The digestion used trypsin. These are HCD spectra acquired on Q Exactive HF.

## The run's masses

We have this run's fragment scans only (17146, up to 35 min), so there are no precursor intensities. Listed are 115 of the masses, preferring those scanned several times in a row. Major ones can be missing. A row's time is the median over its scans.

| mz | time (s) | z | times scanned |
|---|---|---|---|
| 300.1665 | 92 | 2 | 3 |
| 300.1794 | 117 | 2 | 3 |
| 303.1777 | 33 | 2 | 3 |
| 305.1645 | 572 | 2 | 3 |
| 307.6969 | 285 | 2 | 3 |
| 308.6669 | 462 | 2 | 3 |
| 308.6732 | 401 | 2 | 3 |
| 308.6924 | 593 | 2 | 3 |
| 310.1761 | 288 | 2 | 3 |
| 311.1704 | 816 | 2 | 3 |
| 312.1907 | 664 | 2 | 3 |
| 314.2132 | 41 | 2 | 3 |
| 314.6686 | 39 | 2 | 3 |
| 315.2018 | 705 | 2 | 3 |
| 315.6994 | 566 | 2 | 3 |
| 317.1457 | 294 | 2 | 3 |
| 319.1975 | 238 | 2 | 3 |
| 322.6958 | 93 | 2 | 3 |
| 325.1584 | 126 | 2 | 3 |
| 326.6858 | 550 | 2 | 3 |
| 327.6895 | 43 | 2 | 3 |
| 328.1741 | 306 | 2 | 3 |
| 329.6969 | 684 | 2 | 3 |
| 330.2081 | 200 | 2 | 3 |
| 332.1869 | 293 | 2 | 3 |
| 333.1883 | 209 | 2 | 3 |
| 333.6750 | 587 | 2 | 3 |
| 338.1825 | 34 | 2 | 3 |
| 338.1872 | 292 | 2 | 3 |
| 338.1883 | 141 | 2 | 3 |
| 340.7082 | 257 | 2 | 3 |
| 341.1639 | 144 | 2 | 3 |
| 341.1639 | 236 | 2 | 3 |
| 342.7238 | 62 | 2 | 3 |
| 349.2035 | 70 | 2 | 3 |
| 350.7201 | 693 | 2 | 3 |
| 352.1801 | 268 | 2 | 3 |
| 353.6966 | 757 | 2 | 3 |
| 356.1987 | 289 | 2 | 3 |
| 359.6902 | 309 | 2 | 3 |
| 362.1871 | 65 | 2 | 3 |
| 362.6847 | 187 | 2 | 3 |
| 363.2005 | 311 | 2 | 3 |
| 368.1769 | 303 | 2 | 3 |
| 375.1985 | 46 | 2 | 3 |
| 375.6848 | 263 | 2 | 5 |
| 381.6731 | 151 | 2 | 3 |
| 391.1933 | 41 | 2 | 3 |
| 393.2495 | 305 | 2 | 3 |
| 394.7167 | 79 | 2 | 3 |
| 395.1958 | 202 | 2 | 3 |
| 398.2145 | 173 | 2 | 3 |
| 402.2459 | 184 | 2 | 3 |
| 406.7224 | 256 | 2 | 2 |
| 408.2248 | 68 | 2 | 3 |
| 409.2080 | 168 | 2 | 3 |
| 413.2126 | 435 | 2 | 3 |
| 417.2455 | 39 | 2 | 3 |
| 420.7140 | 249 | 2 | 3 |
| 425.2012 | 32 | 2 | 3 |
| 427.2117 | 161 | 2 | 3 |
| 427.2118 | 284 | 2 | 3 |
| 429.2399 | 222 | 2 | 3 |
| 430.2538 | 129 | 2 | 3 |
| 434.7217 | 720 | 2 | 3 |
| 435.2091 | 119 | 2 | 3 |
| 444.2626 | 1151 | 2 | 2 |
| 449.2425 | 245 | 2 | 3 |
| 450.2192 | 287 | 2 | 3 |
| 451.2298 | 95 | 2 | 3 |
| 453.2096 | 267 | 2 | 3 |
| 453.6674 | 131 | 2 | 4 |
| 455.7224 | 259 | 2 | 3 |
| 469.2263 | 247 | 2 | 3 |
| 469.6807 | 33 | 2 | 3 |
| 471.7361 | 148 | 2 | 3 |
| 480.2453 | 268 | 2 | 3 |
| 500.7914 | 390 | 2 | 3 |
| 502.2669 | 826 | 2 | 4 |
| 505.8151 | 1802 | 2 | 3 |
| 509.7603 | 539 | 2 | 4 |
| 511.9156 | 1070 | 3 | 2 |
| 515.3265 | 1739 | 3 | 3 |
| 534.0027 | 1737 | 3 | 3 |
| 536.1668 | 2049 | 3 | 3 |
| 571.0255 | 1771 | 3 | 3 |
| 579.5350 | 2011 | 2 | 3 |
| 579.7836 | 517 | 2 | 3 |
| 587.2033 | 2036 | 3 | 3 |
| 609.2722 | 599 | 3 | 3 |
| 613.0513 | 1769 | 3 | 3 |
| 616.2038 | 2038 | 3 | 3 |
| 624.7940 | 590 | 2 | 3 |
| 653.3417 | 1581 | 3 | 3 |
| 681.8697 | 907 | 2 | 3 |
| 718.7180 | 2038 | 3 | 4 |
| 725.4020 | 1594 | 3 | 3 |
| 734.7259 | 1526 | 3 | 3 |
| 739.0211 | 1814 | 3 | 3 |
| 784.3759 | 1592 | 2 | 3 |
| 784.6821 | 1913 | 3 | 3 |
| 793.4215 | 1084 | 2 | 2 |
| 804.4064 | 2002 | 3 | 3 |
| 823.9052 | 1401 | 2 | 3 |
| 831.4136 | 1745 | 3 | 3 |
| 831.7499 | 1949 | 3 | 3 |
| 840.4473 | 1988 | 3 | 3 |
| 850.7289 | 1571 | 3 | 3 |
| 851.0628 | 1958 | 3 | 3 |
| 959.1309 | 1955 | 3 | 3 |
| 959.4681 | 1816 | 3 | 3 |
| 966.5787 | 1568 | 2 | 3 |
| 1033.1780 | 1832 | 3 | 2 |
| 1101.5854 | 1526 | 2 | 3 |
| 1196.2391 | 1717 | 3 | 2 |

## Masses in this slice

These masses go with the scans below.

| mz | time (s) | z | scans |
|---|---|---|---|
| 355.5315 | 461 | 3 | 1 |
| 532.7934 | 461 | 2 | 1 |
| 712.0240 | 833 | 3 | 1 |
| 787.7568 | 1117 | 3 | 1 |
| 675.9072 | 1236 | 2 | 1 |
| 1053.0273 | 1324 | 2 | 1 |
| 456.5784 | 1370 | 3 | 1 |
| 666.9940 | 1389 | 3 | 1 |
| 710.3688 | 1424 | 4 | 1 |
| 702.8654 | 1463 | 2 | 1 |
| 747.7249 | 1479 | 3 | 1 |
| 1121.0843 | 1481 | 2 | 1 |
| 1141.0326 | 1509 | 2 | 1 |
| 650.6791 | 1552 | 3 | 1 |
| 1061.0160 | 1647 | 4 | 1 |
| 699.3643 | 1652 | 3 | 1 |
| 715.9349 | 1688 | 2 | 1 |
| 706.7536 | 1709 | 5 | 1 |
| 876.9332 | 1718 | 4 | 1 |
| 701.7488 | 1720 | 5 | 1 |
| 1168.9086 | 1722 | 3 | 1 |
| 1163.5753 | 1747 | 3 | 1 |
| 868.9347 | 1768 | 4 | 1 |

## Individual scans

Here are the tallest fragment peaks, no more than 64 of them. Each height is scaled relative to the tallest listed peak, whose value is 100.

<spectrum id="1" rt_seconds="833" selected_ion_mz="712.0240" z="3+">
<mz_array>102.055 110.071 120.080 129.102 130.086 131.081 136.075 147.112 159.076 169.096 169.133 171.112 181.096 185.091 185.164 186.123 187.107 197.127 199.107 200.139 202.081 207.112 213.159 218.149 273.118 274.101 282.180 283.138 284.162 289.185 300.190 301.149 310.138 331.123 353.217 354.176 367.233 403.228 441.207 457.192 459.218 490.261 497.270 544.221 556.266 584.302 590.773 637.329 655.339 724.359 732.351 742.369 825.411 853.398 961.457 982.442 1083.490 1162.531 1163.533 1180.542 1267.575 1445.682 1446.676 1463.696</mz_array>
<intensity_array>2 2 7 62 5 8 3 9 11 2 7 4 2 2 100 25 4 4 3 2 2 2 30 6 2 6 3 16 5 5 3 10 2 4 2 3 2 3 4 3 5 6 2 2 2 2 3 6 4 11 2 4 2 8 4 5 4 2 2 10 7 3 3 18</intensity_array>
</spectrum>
Identified fragments: 147.112 y1 +K, 218.149 y2 +A, 289.185 y3 +A, 403.228 y4 +N, 490.261 y5 +S, 637.329 y6 +F, 724.359 y7 +S, 853.398 y8 +E, 982.442 y9 +E, 1083.490 y10 +T, 1180.542 y11 +P, 590.773 y11(2+), 1267.575 y12 +S, 1463.696 y14 +PV, 732.351 y14(2+), 961.457 y19(2+), 213.159 b2 +LV, 300.190 b3 +S, 129.102 y1-18, 130.086 y1-17, 200.139 y2-18, 1162.531 y11-18, 1445.682 y14-18, 1446.676 y14-17, 282.180 b3-18, 353.217 b4-18, 185.164 a2, 131.081 SA-28 internal, 159.076 SA internal, 169.096 VS-18 internal, 169.133 PV-28 internal, 171.112 PT-28 internal, 181.096 PT-18 internal, 185.091 SP internal, 186.123 GK internal, 187.107 VS internal, 197.127 PV internal, 199.107 PT internal, 202.081 SN internal, 273.118 SNA internal, 274.101 SAD internal, 301.149 DGK internal, 331.123 SADG internal, 457.192 PTEE internal, 544.221 PTEES internal, 102.055 E immonium, 120.080 F immonium, 1163.533 y11-18 isotope
Candidate sequences:
1. LVSADGKPVSPTEESFSNAAK - secure

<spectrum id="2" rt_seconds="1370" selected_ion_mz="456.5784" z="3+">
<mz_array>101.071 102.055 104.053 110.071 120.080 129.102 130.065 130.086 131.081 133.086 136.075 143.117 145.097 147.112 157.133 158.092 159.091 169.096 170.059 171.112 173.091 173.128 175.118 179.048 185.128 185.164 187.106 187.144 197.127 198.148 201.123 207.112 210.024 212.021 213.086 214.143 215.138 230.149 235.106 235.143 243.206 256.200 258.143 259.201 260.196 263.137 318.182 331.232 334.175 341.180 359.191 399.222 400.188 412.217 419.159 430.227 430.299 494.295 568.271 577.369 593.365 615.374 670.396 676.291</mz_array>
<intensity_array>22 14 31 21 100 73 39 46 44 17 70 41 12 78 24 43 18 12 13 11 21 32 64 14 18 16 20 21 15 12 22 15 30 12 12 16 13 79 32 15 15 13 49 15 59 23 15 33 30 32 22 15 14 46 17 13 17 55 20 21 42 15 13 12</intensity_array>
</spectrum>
Identified fragments: 147.112 y1 +K, 260.196 y2 +L, 331.232 y3 +A, 494.295 y4 +Y, 593.365 y5 +V, 258.143 b2 +[+57.0215]-TV, 359.191 b3 +T, 430.227 b4 +A, 676.291 b6 +MD, 129.102 y1-18, 130.086 y1-17, 341.180 b3-18, 412.217 b4-18, 131.081 a1, 230.149 a2, 334.175 VYA internal, 419.159 TAMD internal, 104.053 M immonium, 136.075 Y immonium
Candidate sequences:
1. [+57.0215]-TVTAMDVVYALK - favoured

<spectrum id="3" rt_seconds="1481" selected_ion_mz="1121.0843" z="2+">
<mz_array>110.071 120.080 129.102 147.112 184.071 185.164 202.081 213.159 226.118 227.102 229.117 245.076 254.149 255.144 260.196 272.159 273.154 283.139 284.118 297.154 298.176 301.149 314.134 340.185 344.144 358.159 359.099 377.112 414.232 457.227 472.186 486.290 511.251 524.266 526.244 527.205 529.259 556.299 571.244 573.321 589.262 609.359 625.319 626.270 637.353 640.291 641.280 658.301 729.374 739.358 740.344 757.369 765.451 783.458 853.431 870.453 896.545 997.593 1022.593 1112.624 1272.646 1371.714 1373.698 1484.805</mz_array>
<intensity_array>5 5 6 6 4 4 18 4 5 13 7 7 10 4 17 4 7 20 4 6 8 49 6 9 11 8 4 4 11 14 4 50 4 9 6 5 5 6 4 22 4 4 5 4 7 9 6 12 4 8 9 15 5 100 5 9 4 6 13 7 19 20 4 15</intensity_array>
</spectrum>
Identified fragments: 147.112 y1 +K, 260.196 y2 +I, 486.290 y4 +PE, 573.321 y5 +S, 783.458 y7 +PL, 896.545 y8 +I, 997.593 y9 +T, 1112.624 y10 +D, 1272.646 y11 +C[+57.0215], 1371.714 y12 +V, 1484.805 y13 +I, 202.081 b2 +NS, 301.149 b3 +V, 414.232 b4 +I, 529.259 b5 +D, 658.301 b6 +E, 757.369 b7 +V, 870.453 b8 +I, 129.102 y1-18, 556.299 y5-17, 765.451 y7-18, 184.071 b2-18, 283.139 b3-18, 511.251 b5-18, 640.291 b6-18, 641.280 b6-17, 739.358 b7-18, 740.344 b7-17, 853.431 b8-17, 273.154 a3, 729.374 a7, 185.164 VI-28 internal, 213.159 VI internal, 227.102 PE internal, 229.117 ID internal, 245.076 DE internal, 298.176 PLS internal, 314.134 SPE internal, 340.185 PEI internal, 344.144 DEV internal, 358.159 IDE internal, 359.099 C[+57.0215]DT-18 internal, 377.112 C[+57.0215]DT internal, 457.227 VIDE internal, 524.266 PLSPE internal, 637.353 PLSPEI internal
Candidate sequences:
1. NSVIDEVIVC[+57.0215]DTIPLSPEIK - secure

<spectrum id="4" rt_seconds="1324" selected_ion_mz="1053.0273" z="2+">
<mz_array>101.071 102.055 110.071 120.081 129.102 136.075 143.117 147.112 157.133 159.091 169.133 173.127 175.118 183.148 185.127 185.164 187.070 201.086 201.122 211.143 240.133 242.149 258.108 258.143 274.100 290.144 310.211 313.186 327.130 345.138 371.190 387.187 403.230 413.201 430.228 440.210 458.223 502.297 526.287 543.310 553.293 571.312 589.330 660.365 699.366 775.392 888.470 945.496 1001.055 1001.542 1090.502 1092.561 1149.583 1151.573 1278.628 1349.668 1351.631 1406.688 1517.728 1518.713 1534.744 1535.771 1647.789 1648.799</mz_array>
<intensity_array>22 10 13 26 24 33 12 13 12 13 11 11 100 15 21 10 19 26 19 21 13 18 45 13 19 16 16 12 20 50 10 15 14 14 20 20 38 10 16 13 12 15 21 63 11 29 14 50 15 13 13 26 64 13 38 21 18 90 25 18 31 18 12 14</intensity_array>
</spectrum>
Identified fragments: 175.118 y1 +R, 290.144 y2 +D, 403.230 y3 +L, 502.297 y4 +V, 589.330 y5 +S, 660.365 y6 +A, 775.392 y7 +D, 888.470 y8 +I, 945.496 y9 +G, 1092.561 y10 +F, 1149.583 y11 +G, 1278.628 y12 +E, 1349.668 y13 +A, 1406.688 y14 +G, 1534.744 y15 +Q, 201.122 b2 +LS, 258.143 b3 +G, 387.187 b4 +E, 458.223 b5 +A, 571.312 b6 +L, 699.366 b7 +Q, 1517.728 y15-17, 240.133 b3-18, 440.210 b5-18, 553.293 b6-18, 173.127 a2, 430.228 a5, 543.310 a6, 157.133 AL-28 internal, 185.127 AL internal, 187.070 GE internal, 201.086 EA internal, 242.149 LQ internal, 258.108 GEA internal, 274.100 SGE internal, 313.186 ALQ internal, 345.138 SGEA internal, 371.190 GEAL internal, 101.071 Q immonium, 102.055 E immonium, 120.081 F immonium
Candidate sequences:
1. LSGEALQGAEGFGIDASVLDR - secure

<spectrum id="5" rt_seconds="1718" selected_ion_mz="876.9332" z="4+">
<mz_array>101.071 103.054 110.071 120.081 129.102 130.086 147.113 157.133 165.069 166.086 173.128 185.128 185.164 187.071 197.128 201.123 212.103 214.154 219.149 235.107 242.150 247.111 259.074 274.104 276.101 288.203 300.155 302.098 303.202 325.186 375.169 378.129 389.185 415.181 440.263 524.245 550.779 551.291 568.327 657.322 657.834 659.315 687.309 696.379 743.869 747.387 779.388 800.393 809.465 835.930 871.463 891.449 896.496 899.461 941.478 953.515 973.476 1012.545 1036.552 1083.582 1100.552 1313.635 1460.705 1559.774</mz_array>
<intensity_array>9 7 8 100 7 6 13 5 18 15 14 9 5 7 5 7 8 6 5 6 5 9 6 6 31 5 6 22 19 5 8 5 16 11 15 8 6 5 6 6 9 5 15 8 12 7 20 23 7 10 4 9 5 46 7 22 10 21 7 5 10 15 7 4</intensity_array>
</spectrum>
Identified fragments: 147.113 y1 +K, 303.202 y3 +GV, 440.263 y4 +H, 696.379 y6 +QQ, 809.465 y7 +L, 896.496 y8 +S, 953.515 y9 +G, 1100.552 y10 +M[+15.9949], 550.779 y10(2+), 743.869 y14(2+), 779.388 y15(2+) +A, 835.930 y16(2+) +L, 973.476 y18(2+) +M[+15.9949]Q, 201.123 b2 +SL, 524.245 b5 +ADH, 687.309 b6 +Y, 800.393 b7 +L, 899.461 b8 +V, 1012.545 b9 +I, 1083.582 b10 +A, 1313.635 b12 +DD, 657.322 b12(2+), 1460.705 b13 +F, 1559.774 b14 +V, 129.102 y1-18, 130.086 y1-17, 551.291 y5-17, 1036.552 y10-64, 747.387 y15-64(2+), 891.449 y17-17(2+), 941.478 y18-64(2+), 173.128 a2, 659.315 a6, 871.463 a8, 157.133 LA-28 internal, 185.128 LA internal, 187.071 AD internal, 214.154 QL-28 internal, 242.150 QL internal, 247.111 VM[+15.9949] internal, 274.104 GDT internal, 276.101 M[+15.9949]Q internal, 300.155 LAD internal, 302.098 ADD internal, 375.169 VM[+15.9949]Q internal, 378.129 DDF internal, 389.185 M[+15.9949]QL internal, 415.181 IADD internal, 101.071 Q immonium, 110.071 H immonium, 120.081 F immonium
Candidate sequences:
1. SLADHYLVIADDFVM[+15.9949]QLAGDTLM[+15.9949]GSLQQHGVK - secure

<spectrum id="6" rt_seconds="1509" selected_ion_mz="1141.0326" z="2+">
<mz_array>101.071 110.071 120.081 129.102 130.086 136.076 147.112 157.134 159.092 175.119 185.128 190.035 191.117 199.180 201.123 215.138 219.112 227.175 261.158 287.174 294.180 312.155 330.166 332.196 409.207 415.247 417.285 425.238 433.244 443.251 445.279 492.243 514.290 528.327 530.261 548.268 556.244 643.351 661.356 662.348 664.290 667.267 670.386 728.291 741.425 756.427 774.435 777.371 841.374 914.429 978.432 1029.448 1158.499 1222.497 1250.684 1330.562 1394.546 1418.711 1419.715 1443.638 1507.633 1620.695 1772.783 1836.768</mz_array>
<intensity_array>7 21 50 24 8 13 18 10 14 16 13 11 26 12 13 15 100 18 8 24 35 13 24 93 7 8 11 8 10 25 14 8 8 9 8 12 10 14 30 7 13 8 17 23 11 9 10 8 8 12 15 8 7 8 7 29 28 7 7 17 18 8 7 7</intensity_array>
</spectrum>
Identified fragments: 147.112 y1 +K, 294.180 y2 +F, 409.207 y3 +D, 556.244 y4 +M[+15.9949], 728.291 y6 +GD, 841.374 y7 +L, 978.432 y8 +H, 1222.497 y10 +ED, 1394.546 y12 +GD, 1507.633 y13 +L, 661.356 b6, 774.435 b7 +I, 129.102 y1-18, 130.086 y1-17, 492.243 y4-64, 664.290 y6-64, 777.371 y7-64, 914.429 y8-64, 1158.499 y10-64, 1443.638 y13-64, 756.427 b7-18, 110.071 H immonium, 120.081 F immonium
Candidate sequences:
1. FVVLSDILGDEDHLGDM[+15.9949]DFK - secure

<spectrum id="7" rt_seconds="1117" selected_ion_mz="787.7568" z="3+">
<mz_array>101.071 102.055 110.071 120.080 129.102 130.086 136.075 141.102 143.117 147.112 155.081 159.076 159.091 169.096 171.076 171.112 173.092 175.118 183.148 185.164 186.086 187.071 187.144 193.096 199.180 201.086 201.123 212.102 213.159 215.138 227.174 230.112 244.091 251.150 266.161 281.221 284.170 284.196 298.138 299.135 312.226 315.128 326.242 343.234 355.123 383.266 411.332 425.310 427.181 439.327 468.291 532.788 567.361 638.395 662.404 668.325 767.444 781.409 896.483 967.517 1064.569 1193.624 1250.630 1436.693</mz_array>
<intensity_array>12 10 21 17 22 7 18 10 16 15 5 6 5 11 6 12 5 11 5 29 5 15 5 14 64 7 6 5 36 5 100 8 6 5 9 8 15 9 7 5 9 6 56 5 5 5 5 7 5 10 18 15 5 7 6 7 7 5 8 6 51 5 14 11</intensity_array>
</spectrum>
Identified fragments: 147.112 y1 +K, 284.170 y2 +H, 468.291 y4 +AL, 567.361 y5 +V, 638.395 y6 +A, 767.444 y7 +E, 896.483 y8 +E, 967.517 y9 +A, 1064.569 y10 +P, 532.788 y10(2+), 1250.630 y12 +GE, 1436.693 y14 +GE, 227.174 b2 +LL, 326.242 b3 +V, 439.327 b4 +I, 129.102 y1-18, 130.086 y1-17, 266.161 y2-18, 199.180 a2, 411.332 a4, 141.102 PA-28 internal, 143.117 VA-28 internal, 159.076 AS internal, 169.096 PA internal, 171.112 VA internal, 173.092 AE-28 internal, 185.164 LV-28 internal, 186.086 QG internal, 187.071 GE internal, 201.086 AE internal, 212.102 TQ-18 internal, 213.159 LV internal, 230.112 TQ internal, 244.091 GEG internal, 251.150 LH internal, 284.196 IVA internal, 298.138 EPA internal, 312.226 VIV internal, 315.128 QGE internal, 383.266 VIVA internal, 425.310 LVIV internal, 427.181 EPAE internal, 101.071 Q immonium, 102.055 E immonium, 110.071 H immonium
Candidate sequences:
1. LLVIVASTQGEGEPAEEAVALHK - secure

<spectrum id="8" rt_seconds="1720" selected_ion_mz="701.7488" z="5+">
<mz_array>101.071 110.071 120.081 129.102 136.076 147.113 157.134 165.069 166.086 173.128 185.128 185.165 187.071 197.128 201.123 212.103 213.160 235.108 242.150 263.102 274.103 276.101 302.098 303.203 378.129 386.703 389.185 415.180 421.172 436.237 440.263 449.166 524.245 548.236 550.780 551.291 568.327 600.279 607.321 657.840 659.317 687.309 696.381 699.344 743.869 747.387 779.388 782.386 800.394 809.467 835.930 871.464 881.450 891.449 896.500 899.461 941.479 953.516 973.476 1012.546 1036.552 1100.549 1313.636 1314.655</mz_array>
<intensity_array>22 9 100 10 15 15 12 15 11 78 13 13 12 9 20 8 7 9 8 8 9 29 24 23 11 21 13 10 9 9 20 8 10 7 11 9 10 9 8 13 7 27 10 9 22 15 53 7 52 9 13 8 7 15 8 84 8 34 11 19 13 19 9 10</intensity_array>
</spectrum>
The same neutral mass as scan 5, in a different charge state and at about the same time. The peaks in common include that scan's y8, y9, y10, y10(2+), y14(2+), y15(2+), y16(2+) and y18(2+).
Identified fragments: 147.113 y1 +K, 303.203 y3 +GV, 440.263 y4 +H, 696.381 y6 +QQ, 809.467 y7 +L, 896.500 y8 +S, 953.516 y9 +G, 1100.549 y10 +M[+15.9949], 550.780 y10(2+), 607.321 y11(2+) +L, 657.840 y12(2+) +T, 743.869 y14(2+) +GD, 779.388 y15(2+) +A, 835.930 y16(2+) +L, 973.476 y18(2+) +M[+15.9949]Q, 201.123 b2 +SL, 524.245 b5 +ADH, 687.309 b6 +Y, 800.394 b7 +L, 899.461 b8 +V, 1012.546 b9 +I, 1313.636 b12 +ADD, 129.102 y1-18, 551.291 y5-17, 1036.552 y10-64, 747.387 y15-64(2+), 891.449 y17-17(2+), 941.479 y18-64(2+), 782.386 b7-18, 881.450 b8-18, 173.128 a2, 659.317 a6, 871.464 a8, 157.134 LA-28 internal, 185.128 LA internal, 185.165 LV-28 internal, 187.071 AD internal, 213.160 LV internal, 235.108 DF-28 internal, 242.150 QL internal, 263.102 DF internal, 274.103 GDT internal, 276.101 M[+15.9949]Q internal, 302.098 ADD internal, 378.129 DDF internal, 389.185 M[+15.9949]QL internal, 415.180 IADD internal, 449.166 ADDF internal, 101.071 Q immonium, 110.071 H immonium, 120.081 F immonium, 136.076 Y immonium
Candidate sequences:
1. SLADHYLVIADDFVM[+15.9949]QLAGDTLM[+15.9949]GSLQQHGVK - secure

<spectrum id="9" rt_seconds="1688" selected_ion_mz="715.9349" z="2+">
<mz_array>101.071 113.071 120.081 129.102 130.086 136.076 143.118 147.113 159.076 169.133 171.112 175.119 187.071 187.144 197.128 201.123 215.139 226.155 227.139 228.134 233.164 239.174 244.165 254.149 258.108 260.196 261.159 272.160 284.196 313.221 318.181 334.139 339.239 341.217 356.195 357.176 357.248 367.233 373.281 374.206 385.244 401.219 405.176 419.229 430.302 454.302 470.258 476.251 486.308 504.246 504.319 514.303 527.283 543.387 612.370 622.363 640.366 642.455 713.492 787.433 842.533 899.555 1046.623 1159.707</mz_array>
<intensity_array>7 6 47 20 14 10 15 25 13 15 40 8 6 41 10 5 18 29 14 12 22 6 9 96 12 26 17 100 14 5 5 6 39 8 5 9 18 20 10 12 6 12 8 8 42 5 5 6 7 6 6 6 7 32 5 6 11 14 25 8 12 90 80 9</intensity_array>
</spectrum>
Identified fragments: 147.113 y1 +K, 260.196 y2 +L, 373.281 y3 +L, 430.302 y4 +G, 543.387 y5 +L, 642.455 y6 +V, 713.492 y7 +A, 357.248 y7(2+), 842.533 y8 +E, 899.555 y9 +G, 1046.623 y10 +F, 1159.707 y11 +L, 171.112 b2 +LG, 272.160 b3 +T, 385.244 b4 +L, 129.102 y1-18, 130.086 y1-17, 622.363 y12-17(2+), 254.149 b3-18, 367.233 b4-18, 514.303 b5-18, 143.118 a2, 244.165 a3, 159.076 GT internal, 187.071 GE internal, 187.144 TL-28 internal, 197.128 TL-18 internal, 215.139 TL internal, 233.164 LF-28 internal, 258.108 GEA internal, 261.159 LF internal, 284.196 AVL internal, 318.181 LFG internal, 334.139 FGE internal, 341.217 AVLG internal, 357.176 GEAV internal, 405.176 FGEA internal, 419.229 GTLF internal, 120.081 F immonium
Candidate sequences:
1. LGTLFGEAVLGLLK - secure

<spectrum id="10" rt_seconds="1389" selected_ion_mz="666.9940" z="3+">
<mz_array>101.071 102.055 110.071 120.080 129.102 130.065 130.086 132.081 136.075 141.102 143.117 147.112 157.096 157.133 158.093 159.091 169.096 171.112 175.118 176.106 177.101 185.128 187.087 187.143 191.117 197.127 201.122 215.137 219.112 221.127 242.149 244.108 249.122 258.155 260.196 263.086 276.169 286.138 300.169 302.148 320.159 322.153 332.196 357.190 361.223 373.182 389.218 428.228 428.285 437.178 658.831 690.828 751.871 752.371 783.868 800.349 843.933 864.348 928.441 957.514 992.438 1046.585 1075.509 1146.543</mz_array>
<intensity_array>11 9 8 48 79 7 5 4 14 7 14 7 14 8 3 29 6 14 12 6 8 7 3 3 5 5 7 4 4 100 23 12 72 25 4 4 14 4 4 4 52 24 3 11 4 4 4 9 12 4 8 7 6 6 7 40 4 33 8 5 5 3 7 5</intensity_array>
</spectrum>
Identified fragments: 175.118 y1 +R, 322.153 y2 +M[+15.9949], 437.178 y3 +D, 864.348 y7, 992.438 y8 +K, 690.828 y12(2+), 783.868 y13(2+) +W, 249.122 b2 +TF, 320.159 b3 +A, 158.093 y1-17, 258.155 y2-64, 373.182 y3-64, 800.349 y7-64, 928.441 y8-64, 1075.509 y9-64, 1146.543 y10-64, 658.831 y12-64(2+), 751.871 y13-64(2+), 302.148 b3-18, 221.127 a2, 143.117 GL-28 internal, 157.133 AL-28 internal, 171.112 GL internal, 185.128 AL internal, 191.117 FA-28 internal, 219.112 FA internal, 242.149 GLA internal, 244.108 WG internal, 276.169 FK internal, 300.169 LW internal, 332.196 FAL internal, 357.190 LWG internal, 389.218 GLAF internal, 428.228 ALWG internal, 120.080 F immonium, 159.091 W immonium, 752.371 y13-64(2+) isotope
Candidate sequences:
1. TFALWGLAFKPNTDDM[+15.9949]R - secure

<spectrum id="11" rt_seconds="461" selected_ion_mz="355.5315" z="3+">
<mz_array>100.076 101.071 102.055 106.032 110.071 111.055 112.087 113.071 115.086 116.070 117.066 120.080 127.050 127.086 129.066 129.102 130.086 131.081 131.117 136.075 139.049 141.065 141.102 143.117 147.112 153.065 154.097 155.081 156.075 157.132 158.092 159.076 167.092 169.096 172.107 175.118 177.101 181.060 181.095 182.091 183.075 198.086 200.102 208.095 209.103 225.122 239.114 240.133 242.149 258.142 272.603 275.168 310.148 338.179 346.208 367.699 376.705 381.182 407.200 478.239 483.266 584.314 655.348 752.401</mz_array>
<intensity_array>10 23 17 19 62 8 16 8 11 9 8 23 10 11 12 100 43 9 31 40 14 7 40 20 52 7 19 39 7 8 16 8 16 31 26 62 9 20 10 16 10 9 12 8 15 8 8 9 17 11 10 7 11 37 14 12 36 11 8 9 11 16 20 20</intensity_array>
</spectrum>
Identified fragments: 147.112 y1 +K, 275.168 y2 +Q, 346.208 y3 +A, 483.266 y4 +H, 584.314 y5 +T, 655.348 y6 +A, 752.401 y7 +P, 376.705 y7(2+), 242.149 b2 +IQ, 129.102 y1-18, 130.086 y1-17, 258.142 y2-17, 367.699 y7-18(2+), 225.122 b2-17, 240.133 APA internal, 310.148 ATH internal, 407.200 PATH internal, 478.239 PATHA internal, 101.071 Q immonium, 110.071 H immonium
Candidate sequences:
1. IQAPATHAQK - secure

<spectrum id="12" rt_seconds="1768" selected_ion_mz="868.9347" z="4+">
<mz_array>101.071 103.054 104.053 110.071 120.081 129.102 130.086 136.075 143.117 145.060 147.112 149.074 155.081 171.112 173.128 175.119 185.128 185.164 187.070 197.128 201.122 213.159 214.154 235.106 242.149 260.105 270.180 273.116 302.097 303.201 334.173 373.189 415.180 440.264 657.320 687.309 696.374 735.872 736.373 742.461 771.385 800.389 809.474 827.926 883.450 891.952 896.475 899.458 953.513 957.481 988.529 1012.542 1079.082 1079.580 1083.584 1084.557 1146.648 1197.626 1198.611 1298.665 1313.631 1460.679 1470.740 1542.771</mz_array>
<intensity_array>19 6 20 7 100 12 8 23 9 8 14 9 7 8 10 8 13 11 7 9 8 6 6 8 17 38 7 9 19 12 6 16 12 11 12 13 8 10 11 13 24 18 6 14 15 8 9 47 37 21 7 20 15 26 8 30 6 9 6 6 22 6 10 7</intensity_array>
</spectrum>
Compared with scan 5, the neutral mass is about 31.99 Da lighter. Shared peaks include that scan's b12(2+), b13, y1, y3, y4, y6, y7 and y9. Shifted by that mass, divided by the ion's charge: scan 5's y18(2+) to 957.481.
Identified fragments: 147.112 y1 +K, 303.201 y3 +GV, 440.264 y4 +H, 696.374 y6 +QQ, 809.474 y7 +L, 953.513 y9 +GS, 1084.557 y10 +M, 1197.626 y11 +L, 1298.665 y12 +T, 1470.740 y14 +GD, 735.872 y14(2+), 771.385 y15(2+) +A, 827.926 y16(2+) +L, 891.952 y17(2+) +Q, 957.481 y18(2+) +M, 201.122 b2 +SL, 687.309 b6, 800.389 b7 +L, 899.458 b8 +V, 1012.542 b9 +I, 1083.584 b10 +A, 1198.611 b11 +D, 1313.631 b12 +D, 657.320 b12(2+), 1460.679 b13 +F, 129.102 y1-18, 130.086 y1-17, 883.450 y17-17(2+), 173.128 a2, 145.060 GS internal, 185.128 LA internal, 185.164 LV-28 internal, 187.070 AD internal, 213.159 LV internal, 214.154 QL-28 internal, 242.149 QL internal, 260.105 MQ internal, 302.097 ADD internal, 373.189 MQL internal, 415.180 IADD internal, 101.071 Q immonium, 104.053 M immonium, 110.071 H immonium, 120.081 F immonium, 136.075 Y immonium, 736.373 y14(2+) isotope
Candidate sequences:
1. SLADHYLVIADDFVMQLAGDTLMGSLQQHGVK - secure

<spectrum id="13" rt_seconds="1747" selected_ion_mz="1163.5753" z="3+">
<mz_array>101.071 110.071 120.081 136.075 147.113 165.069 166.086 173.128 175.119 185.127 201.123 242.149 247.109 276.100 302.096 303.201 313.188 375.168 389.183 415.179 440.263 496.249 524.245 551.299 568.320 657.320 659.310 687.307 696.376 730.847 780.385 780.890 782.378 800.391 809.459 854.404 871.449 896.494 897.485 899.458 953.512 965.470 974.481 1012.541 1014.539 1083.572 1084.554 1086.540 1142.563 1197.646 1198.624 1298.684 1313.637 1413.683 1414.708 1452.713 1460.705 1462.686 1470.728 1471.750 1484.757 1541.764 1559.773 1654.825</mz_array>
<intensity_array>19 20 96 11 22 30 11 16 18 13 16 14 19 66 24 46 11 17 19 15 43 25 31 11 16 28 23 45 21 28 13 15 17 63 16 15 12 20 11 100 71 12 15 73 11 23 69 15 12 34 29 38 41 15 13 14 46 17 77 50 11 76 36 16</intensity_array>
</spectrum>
Against scan 5, this peptide measures about 16.00 Da lighter. Recurring here: that scan's b14, y1, y3, y4, y6, y7, y8 and y9. Shifted by that mass, divided by the ion's charge: scan 5's y10 to 1084.554, y18(2+) to 965.470.
Identified fragments: 147.113 y1 +K, 303.201 y3 +GV, 440.263 y4 +H, 568.320 y5 +Q, 696.376 y6 +Q, 809.459 y7 +L, 896.494 y8 +S, 953.512 y9 +G, 1084.554 y10 +M, 1197.646 y11 +L, 1298.684 y12 +T, 1470.728 y14 +GD, 1541.764 y15 +A, 965.470 y18(2+) +M[+15.9949]QL, 201.123 b2 +SL, 524.245 b5 +ADH, 687.307 b6 +Y, 800.391 b7 +L, 899.458 b8 +V, 1012.541 b9 +I, 1083.572 b10 +A, 1198.624 b11 +D, 1313.637 b12 +D, 657.320 b12(2+), 1460.705 b13 +F, 730.847 b13(2+), 1559.773 b14 +V, 780.385 b14(2+), 974.481 b17(2+) +M[+15.9949]QL, 551.299 y5-17, 1452.713 y14-18, 782.378 b7-18, 173.128 a2, 496.249 a5, 659.310 a6, 185.127 LA internal, 242.149 QL internal, 247.109 VM[+15.9949] internal, 276.100 M[+15.9949]Q internal, 302.096 ADD internal, 313.188 QLA internal, 375.168 VM[+15.9949]Q internal, 389.183 M[+15.9949]QL internal, 415.179 IADD internal, 101.071 Q immonium, 110.071 H immonium, 120.081 F immonium, 136.075 Y immonium, 780.890 b14(2+) isotope
Candidate sequences:
1. SLADHYLVIADDFVM[+15.9949]QLAGDTLMGSLQQHGVK - secure

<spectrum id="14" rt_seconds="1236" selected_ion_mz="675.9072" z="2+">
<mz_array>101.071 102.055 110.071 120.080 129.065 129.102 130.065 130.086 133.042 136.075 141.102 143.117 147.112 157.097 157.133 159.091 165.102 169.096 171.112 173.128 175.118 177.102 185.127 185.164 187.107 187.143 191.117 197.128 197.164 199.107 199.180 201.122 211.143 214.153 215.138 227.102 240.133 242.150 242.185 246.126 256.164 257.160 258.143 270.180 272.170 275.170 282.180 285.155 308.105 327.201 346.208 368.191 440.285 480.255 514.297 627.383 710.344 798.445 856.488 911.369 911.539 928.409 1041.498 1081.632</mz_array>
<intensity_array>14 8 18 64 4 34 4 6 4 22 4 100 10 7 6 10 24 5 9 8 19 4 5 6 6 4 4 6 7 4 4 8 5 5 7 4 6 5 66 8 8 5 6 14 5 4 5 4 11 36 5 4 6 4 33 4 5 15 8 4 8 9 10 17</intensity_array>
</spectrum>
Identified fragments: 147.112 y1 +K, 275.170 y2 +Q, 346.208 y3 +A, 514.297 y5 +PA, 627.383 y6 +L, 798.445 y8 +GN, 1081.632 y11 +GLL, 171.112 b1 +[+57.0215]-L, 270.180 b2 +V, 327.201 b3 +G, 440.285 b4 +L, 129.102 y1-18, 130.086 y1-17, 257.160 y2-18, 258.143 y2-17, 143.117 a1, 242.185 a2, 141.102 PA-28 internal, 157.097 VG internal, 169.096 PA internal, 211.143 LP internal, 240.133 PAA internal, 282.180 LPA internal, 285.155 LGN internal, 368.191 PAAQ internal, 101.071 Q immonium
Candidate sequences:
1. [+57.0215]-LVGLLGNLPAAQK - probable

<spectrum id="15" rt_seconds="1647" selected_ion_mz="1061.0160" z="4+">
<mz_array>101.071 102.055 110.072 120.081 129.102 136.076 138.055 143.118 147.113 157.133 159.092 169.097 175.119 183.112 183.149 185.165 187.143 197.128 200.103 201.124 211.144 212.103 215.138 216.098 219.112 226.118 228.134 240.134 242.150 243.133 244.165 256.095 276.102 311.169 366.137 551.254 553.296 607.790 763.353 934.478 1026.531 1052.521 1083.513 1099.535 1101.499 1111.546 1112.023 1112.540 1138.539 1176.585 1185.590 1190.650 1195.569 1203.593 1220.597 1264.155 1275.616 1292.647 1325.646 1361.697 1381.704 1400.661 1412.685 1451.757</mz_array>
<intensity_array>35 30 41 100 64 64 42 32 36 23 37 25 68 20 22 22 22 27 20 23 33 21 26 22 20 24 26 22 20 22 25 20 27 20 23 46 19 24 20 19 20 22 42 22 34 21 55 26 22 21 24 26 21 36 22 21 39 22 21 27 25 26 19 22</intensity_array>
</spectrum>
Identified fragments: nothing assigned
Candidate sequences: not identified

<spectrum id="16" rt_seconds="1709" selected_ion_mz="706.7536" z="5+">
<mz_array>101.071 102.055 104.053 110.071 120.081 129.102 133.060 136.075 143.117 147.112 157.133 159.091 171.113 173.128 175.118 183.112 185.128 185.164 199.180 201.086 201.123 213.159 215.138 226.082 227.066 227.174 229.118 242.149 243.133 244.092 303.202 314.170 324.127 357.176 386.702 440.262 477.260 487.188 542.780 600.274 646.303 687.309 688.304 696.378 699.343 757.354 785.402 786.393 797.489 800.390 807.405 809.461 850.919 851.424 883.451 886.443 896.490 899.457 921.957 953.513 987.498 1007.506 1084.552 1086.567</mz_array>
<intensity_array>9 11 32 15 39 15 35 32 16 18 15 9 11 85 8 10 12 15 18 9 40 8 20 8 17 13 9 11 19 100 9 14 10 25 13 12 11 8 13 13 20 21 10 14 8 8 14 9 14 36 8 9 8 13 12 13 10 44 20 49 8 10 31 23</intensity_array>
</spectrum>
Identified fragments: nothing assigned
Candidate sequences: not identified

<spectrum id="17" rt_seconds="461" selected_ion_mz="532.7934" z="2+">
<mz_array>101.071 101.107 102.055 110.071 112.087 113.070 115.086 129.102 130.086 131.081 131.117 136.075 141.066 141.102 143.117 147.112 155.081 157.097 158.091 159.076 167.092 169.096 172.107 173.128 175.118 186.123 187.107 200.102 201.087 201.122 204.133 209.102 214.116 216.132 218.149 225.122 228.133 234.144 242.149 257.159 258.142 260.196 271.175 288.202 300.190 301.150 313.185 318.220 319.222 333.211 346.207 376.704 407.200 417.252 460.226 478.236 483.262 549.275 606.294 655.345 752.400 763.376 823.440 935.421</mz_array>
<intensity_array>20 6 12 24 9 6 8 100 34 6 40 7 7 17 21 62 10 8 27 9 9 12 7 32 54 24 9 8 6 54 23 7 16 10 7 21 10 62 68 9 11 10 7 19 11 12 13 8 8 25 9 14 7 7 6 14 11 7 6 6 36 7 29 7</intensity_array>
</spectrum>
The same neutral mass as scan 11, in a different charge state and at about the same time. Recurring here: that scan's b2, y1, y3, y4, y6, y7 and y7(2+).
Identified fragments: 147.112 y1 +K, 346.207 y3 +AQ, 483.262 y4 +H, 655.345 y6 +AT, 752.400 y7 +P, 376.704 y7(2+), 823.440 y8 +A, 242.149 b2 +IQ, 313.185 b3 +A, 129.102 y1-18, 130.086 y1-17, 257.159 y2-18, 258.142 y2-17, 225.122 b2-17, 407.200 PATH internal, 478.236 PATHA internal, 606.294 PATHAQ internal, 101.071 Q immonium, 101.107 K immonium, 110.071 H immonium
Candidate sequences:
1. IQAPATHAQK - secure

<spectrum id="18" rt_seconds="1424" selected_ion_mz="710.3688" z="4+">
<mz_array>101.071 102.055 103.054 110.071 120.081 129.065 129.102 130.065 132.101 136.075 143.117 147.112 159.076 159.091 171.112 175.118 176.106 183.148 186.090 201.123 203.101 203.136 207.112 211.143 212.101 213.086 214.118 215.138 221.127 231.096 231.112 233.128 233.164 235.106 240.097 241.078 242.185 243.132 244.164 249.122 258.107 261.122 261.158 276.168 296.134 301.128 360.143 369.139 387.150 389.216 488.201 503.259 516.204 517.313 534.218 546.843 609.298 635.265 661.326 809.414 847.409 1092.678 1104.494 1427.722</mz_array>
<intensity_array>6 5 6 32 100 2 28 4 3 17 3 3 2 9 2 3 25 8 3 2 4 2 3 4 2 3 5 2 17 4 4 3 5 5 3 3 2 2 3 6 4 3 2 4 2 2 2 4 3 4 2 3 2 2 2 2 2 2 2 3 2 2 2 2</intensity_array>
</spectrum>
Identified fragments: 132.101 y1 +L, 203.136 y2 +A, 503.259 y4 +HY, 661.326 y6 +SA, 847.409 y7 +W, 609.298 y10(2+) +LEQ, 1427.722 y12 +PI, 249.122 b2 +FT, 635.265 b5 +EEQ, 231.112 b2-18, 221.127 a2, 159.076 SA internal, 183.148 PI-28 internal, 203.101 TE-28 internal, 207.112 YA-28 internal, 211.143 PI internal, 213.086 TE-18 internal, 215.138 LE-28 internal, 231.096 TE internal, 233.128 PY-28 internal, 233.164 FI-28 internal, 235.106 YA internal, 240.097 EQ-18 internal, 242.185 IK internal, 243.132 LE internal, 258.107 EQ internal, 261.122 PY internal, 261.158 FI internal, 296.134 SAH internal, 301.128 HY internal, 369.139 EEQ-18 internal, 387.150 EEQ internal, 389.216 QFI internal, 517.313 QFIK internal, 534.218 EEQF internal, 101.071 Q immonium, 102.055 E immonium, 110.071 H immonium, 120.081 F immonium, 136.075 Y immonium, 159.091 W immonium
Candidate sequences:
1. FTEEQFIKPYKPILEQWSAHYAL - uncertain
2. FTEEQFIKPYKPLLEQWSAHYAL - uncertain

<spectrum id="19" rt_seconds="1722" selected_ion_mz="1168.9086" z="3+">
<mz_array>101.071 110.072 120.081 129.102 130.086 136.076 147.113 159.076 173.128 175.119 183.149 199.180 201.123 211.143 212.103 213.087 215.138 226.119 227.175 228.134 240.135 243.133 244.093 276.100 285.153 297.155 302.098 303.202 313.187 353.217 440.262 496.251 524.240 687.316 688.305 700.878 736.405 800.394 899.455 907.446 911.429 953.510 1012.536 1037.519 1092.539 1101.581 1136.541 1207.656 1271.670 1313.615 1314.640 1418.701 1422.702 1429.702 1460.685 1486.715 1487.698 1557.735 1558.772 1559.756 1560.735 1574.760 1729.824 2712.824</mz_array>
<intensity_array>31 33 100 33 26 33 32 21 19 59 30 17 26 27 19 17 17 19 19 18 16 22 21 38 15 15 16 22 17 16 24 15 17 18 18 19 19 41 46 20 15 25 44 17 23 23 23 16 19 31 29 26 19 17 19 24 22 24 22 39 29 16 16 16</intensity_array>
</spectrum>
Same neutral mass as scan 5, in a different charge state and at about the same time. Shared peaks include scan 5's b9, b12, b13, b14, y1, y3, y4 and y9.
Identified fragments: 147.113 y1 +K, 303.202 y3 +GV, 440.262 y4 +H, 953.510 y9, 1429.702 y13, 1486.715 y14 +G, 1557.735 y15 +A, 201.123 b2 +SL, 524.240 b5 +ADH, 687.316 b6 +Y, 800.394 b7 +L, 899.455 b8 +V, 1012.536 b9 +I, 1313.615 b12 +ADD, 1460.685 b13 +F, 1559.756 b14 +V, 129.102 y1-18, 130.086 y1-17, 173.128 a2, 496.251 a5, 215.138 TL internal, 244.093 AGD internal, 276.100 M[+15.9949]Q internal, 302.098 ADD internal, 313.187 QLA internal, 101.071 Q immonium, 110.072 H immonium, 120.081 F immonium, 136.076 Y immonium
Candidate sequences:
1. SLADHYLVIADDFVM[+15.9949]QLAGDTLM[+15.9949]GSLQQHGVK - probable

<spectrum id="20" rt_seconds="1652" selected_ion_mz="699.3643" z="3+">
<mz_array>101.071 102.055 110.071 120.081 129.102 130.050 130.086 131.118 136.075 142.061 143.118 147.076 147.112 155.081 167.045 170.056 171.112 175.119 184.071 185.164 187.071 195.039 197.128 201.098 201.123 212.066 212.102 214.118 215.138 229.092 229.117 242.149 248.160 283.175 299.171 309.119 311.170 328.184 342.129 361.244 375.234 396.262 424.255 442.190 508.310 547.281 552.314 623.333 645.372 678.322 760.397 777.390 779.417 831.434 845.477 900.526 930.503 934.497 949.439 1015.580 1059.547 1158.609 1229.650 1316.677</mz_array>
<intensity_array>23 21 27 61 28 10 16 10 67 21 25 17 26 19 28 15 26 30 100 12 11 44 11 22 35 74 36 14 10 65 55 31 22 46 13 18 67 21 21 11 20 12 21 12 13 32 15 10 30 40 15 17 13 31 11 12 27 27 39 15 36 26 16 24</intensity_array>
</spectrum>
Identified fragments: 147.112 y1 +K, 248.160 y2 +T, 361.244 y3 +L, 508.310 y4 +F, 645.372 y5 +H, 760.397 y6 +D, 831.434 y7 +A, 930.503 y8 +V, 1059.547 y9 +E, 1158.609 y10 +V, 1229.650 y11 +A, 1316.677 y12 +S, 779.417 y14(2+) +LQ, 934.497 y18(2+), 623.333 y18(3+), 229.092 b2 +NN, 129.102 y1-18, 130.086 y1-17, 212.066 b2-17, 309.119 b3-17, 201.098 a2, 212.102 PGG internal, 214.118 GGV internal, 311.170 PGGV internal, 328.184 VEV internal, 424.255 PGGVL internal, 552.314 PGGVLQ internal, 101.071 Q immonium, 102.055 E immonium, 110.071 H immonium, 120.081 F immonium
Candidate sequences:
1. NNPGGVLQSAVEVADHFLTK - secure

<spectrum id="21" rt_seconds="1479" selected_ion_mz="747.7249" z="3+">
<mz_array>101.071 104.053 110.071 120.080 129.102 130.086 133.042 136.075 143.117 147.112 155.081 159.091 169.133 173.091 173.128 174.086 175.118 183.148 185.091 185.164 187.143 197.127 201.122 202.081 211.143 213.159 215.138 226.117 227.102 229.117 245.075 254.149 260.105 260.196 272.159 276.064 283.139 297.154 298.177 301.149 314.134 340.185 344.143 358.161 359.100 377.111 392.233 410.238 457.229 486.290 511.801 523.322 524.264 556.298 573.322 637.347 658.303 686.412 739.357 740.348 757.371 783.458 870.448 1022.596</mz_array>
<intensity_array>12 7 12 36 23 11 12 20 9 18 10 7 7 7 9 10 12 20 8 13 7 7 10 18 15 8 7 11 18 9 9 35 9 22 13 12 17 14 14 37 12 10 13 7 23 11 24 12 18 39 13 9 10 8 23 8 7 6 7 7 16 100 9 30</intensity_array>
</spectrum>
The same neutral mass as scan 3, in a different charge state and at about the same time. The peaks in common include scan 3's b6, b7, b8, y1, y2, y4, y5 and y7.
Identified fragments: 147.112 y1 +K, 260.196 y2 +I, 486.290 y4 +PE, 573.322 y5 +S, 686.412 y6 +L, 783.458 y7 +P, 392.233 y7(2+), 202.081 b2 +NS, 301.149 b3 +V, 658.303 b6 +IDE, 757.371 b7 +V, 870.448 b8 +I, 129.102 y1-18, 130.086 y1-17, 556.298 y5-17, 283.139 b3-18, 739.357 b7-18, 740.348 b7-17, 174.086 a2, 298.177 PLS internal, 314.134 SPE internal, 340.185 PEI internal, 344.143 DEV internal, 358.161 IDE internal, 359.100 C[+57.0215]DT-18 internal, 377.111 C[+57.0215]DT internal, 457.229 VIDE internal, 133.042 C(cam) immonium
Candidate sequences:
1. NSVIDEVIVC[+57.0215]DTIPLSPEIK - secure

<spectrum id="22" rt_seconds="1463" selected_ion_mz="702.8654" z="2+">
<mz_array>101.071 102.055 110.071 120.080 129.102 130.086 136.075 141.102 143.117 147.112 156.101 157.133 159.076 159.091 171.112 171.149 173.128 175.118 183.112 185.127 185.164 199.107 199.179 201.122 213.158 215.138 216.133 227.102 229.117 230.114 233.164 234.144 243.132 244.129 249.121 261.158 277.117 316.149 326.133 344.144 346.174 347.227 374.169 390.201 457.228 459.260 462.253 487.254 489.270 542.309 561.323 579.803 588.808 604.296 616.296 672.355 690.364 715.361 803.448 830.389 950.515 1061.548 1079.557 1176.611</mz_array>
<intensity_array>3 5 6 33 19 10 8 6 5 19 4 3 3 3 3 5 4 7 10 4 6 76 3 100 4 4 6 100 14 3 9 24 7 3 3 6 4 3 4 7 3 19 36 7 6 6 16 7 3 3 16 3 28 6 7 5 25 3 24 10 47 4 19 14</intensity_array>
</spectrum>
Identified fragments: 147.112 y1 +K, 234.144 y2 +S, 347.227 y3 +L, 462.253 y4 +D, 561.323 y5 +V, 690.364 y6 +E, 803.448 y7 +I, 950.515 y8 +F, 1079.557 y9 +E, 1176.611 y10 +P, 588.808 y10(2+), 229.117 b2 +DL, 715.361 b6, 129.102 y1-18, 130.086 y1-17, 216.133 y2-18, 672.355 y6-18, 1061.548 y9-18, 579.803 y10-18(2+), 201.122 a2, 199.107 PE-28 internal, 215.138 IE-28 internal, 227.102 PE internal, 233.164 FI-28 internal, 243.132 IE internal, 249.121 EF-28 internal, 261.158 FI internal, 277.117 EF internal, 316.149 DLS internal, 326.133 EVD-18 internal, 344.144 EVD internal, 374.169 PEF internal, 390.201 EFI internal, 457.228 IEVD internal, 487.254 LPEF internal, 489.270 FIEV internal, 616.296 PEFIE internal, 102.055 E immonium, 120.080 F immonium
Candidate sequences:
1. DLPEFIEVDLSK - secure

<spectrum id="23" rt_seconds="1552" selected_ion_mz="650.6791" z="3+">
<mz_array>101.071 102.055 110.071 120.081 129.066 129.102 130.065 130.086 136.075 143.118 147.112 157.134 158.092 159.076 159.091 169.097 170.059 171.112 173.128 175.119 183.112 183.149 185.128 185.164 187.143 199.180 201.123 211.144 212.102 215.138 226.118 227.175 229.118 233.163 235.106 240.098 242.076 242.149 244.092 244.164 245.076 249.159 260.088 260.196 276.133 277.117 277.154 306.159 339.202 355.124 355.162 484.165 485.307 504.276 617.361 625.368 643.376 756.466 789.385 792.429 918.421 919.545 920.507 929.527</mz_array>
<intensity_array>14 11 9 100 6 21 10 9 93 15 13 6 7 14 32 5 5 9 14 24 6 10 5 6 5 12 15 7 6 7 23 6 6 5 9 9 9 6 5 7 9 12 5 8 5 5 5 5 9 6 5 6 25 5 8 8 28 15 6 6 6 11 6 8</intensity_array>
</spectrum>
Identified fragments: 147.112 y1 +K, 260.196 y2 +L, 485.307 y4 +PQ, 643.376 y6 +GT, 756.466 y7 +L, 918.421 b8, 129.102 y1-18, 130.086 y1-17, 625.368 y6-18, 240.098 b2-18, 355.124 b3-18, 484.165 b4-18, 102.055 a1, 143.118 LG-28 internal, 159.076 GT internal, 171.112 LG internal, 226.118 PQ internal, 242.149 QL internal, 244.092 QD internal, 245.076 DE internal, 249.159 LY-28 internal, 277.154 LY internal, 339.202 PQL internal, 101.071 Q immonium, 120.081 F immonium, 136.075 Y immonium
Candidate sequences:
1. EQDEIVGFLYLGTPQLK - probable

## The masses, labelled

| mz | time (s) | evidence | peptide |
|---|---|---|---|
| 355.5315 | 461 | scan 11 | IQAPATHAQK |
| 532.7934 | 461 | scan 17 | IQAPATHAQK |
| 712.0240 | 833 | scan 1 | LVSADGKPVSPTEESFSNAAK |
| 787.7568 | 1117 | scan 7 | LLVIVASTQGEGEPAEEAVALHK |
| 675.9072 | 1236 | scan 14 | [+57.0215]-LVGLLGNLPAAQK |
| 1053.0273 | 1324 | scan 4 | LSGEALQGAEGFGIDASVLDR |
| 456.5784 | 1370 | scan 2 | [+57.0215]-TVTAMDVVYALK (uncertain) |
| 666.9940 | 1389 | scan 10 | TFALWGLAFKPNTDDM[+15.9949]R |
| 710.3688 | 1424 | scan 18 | FTEEQFIKPYKPILEQWSAHYAL (I or L uncertain) |
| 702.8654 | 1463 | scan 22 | DLPEFIEVDLSK |
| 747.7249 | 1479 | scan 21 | NSVIDEVIVC[+57.0215]DTIPLSPEIK |
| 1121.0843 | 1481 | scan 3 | NSVIDEVIVC[+57.0215]DTIPLSPEIK |
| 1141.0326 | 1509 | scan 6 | FVVLSDILGDEDHLGDM[+15.9949]DFK |
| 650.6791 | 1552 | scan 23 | EQDEIVGFLYLGTPQLK |
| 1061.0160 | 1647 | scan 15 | not assigned |
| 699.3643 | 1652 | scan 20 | NNPGGVLQSAVEVADHFLTK |
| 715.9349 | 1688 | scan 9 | LGTLFGEAVLGLLK |
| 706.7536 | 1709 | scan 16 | not assigned |
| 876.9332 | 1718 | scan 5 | SLADHYLVIADDFVM[+15.9949]QLAGDTLM[+15.9949]GSLQQHGVK |
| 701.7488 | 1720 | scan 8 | SLADHYLVIADDFVM[+15.9949]QLAGDTLM[+15.9949]GSLQQHGVK |
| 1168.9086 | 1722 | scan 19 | SLADHYLVIADDFVM[+15.9949]QLAGDTLM[+15.9949]GSLQQHGVK |
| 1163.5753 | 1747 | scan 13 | SLADHYLVIADDFVM[+15.9949]QLAGDTLMGSLQQHGVK |
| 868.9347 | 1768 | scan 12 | SLADHYLVIADDFVMQLAGDTLMGSLQQHGVK |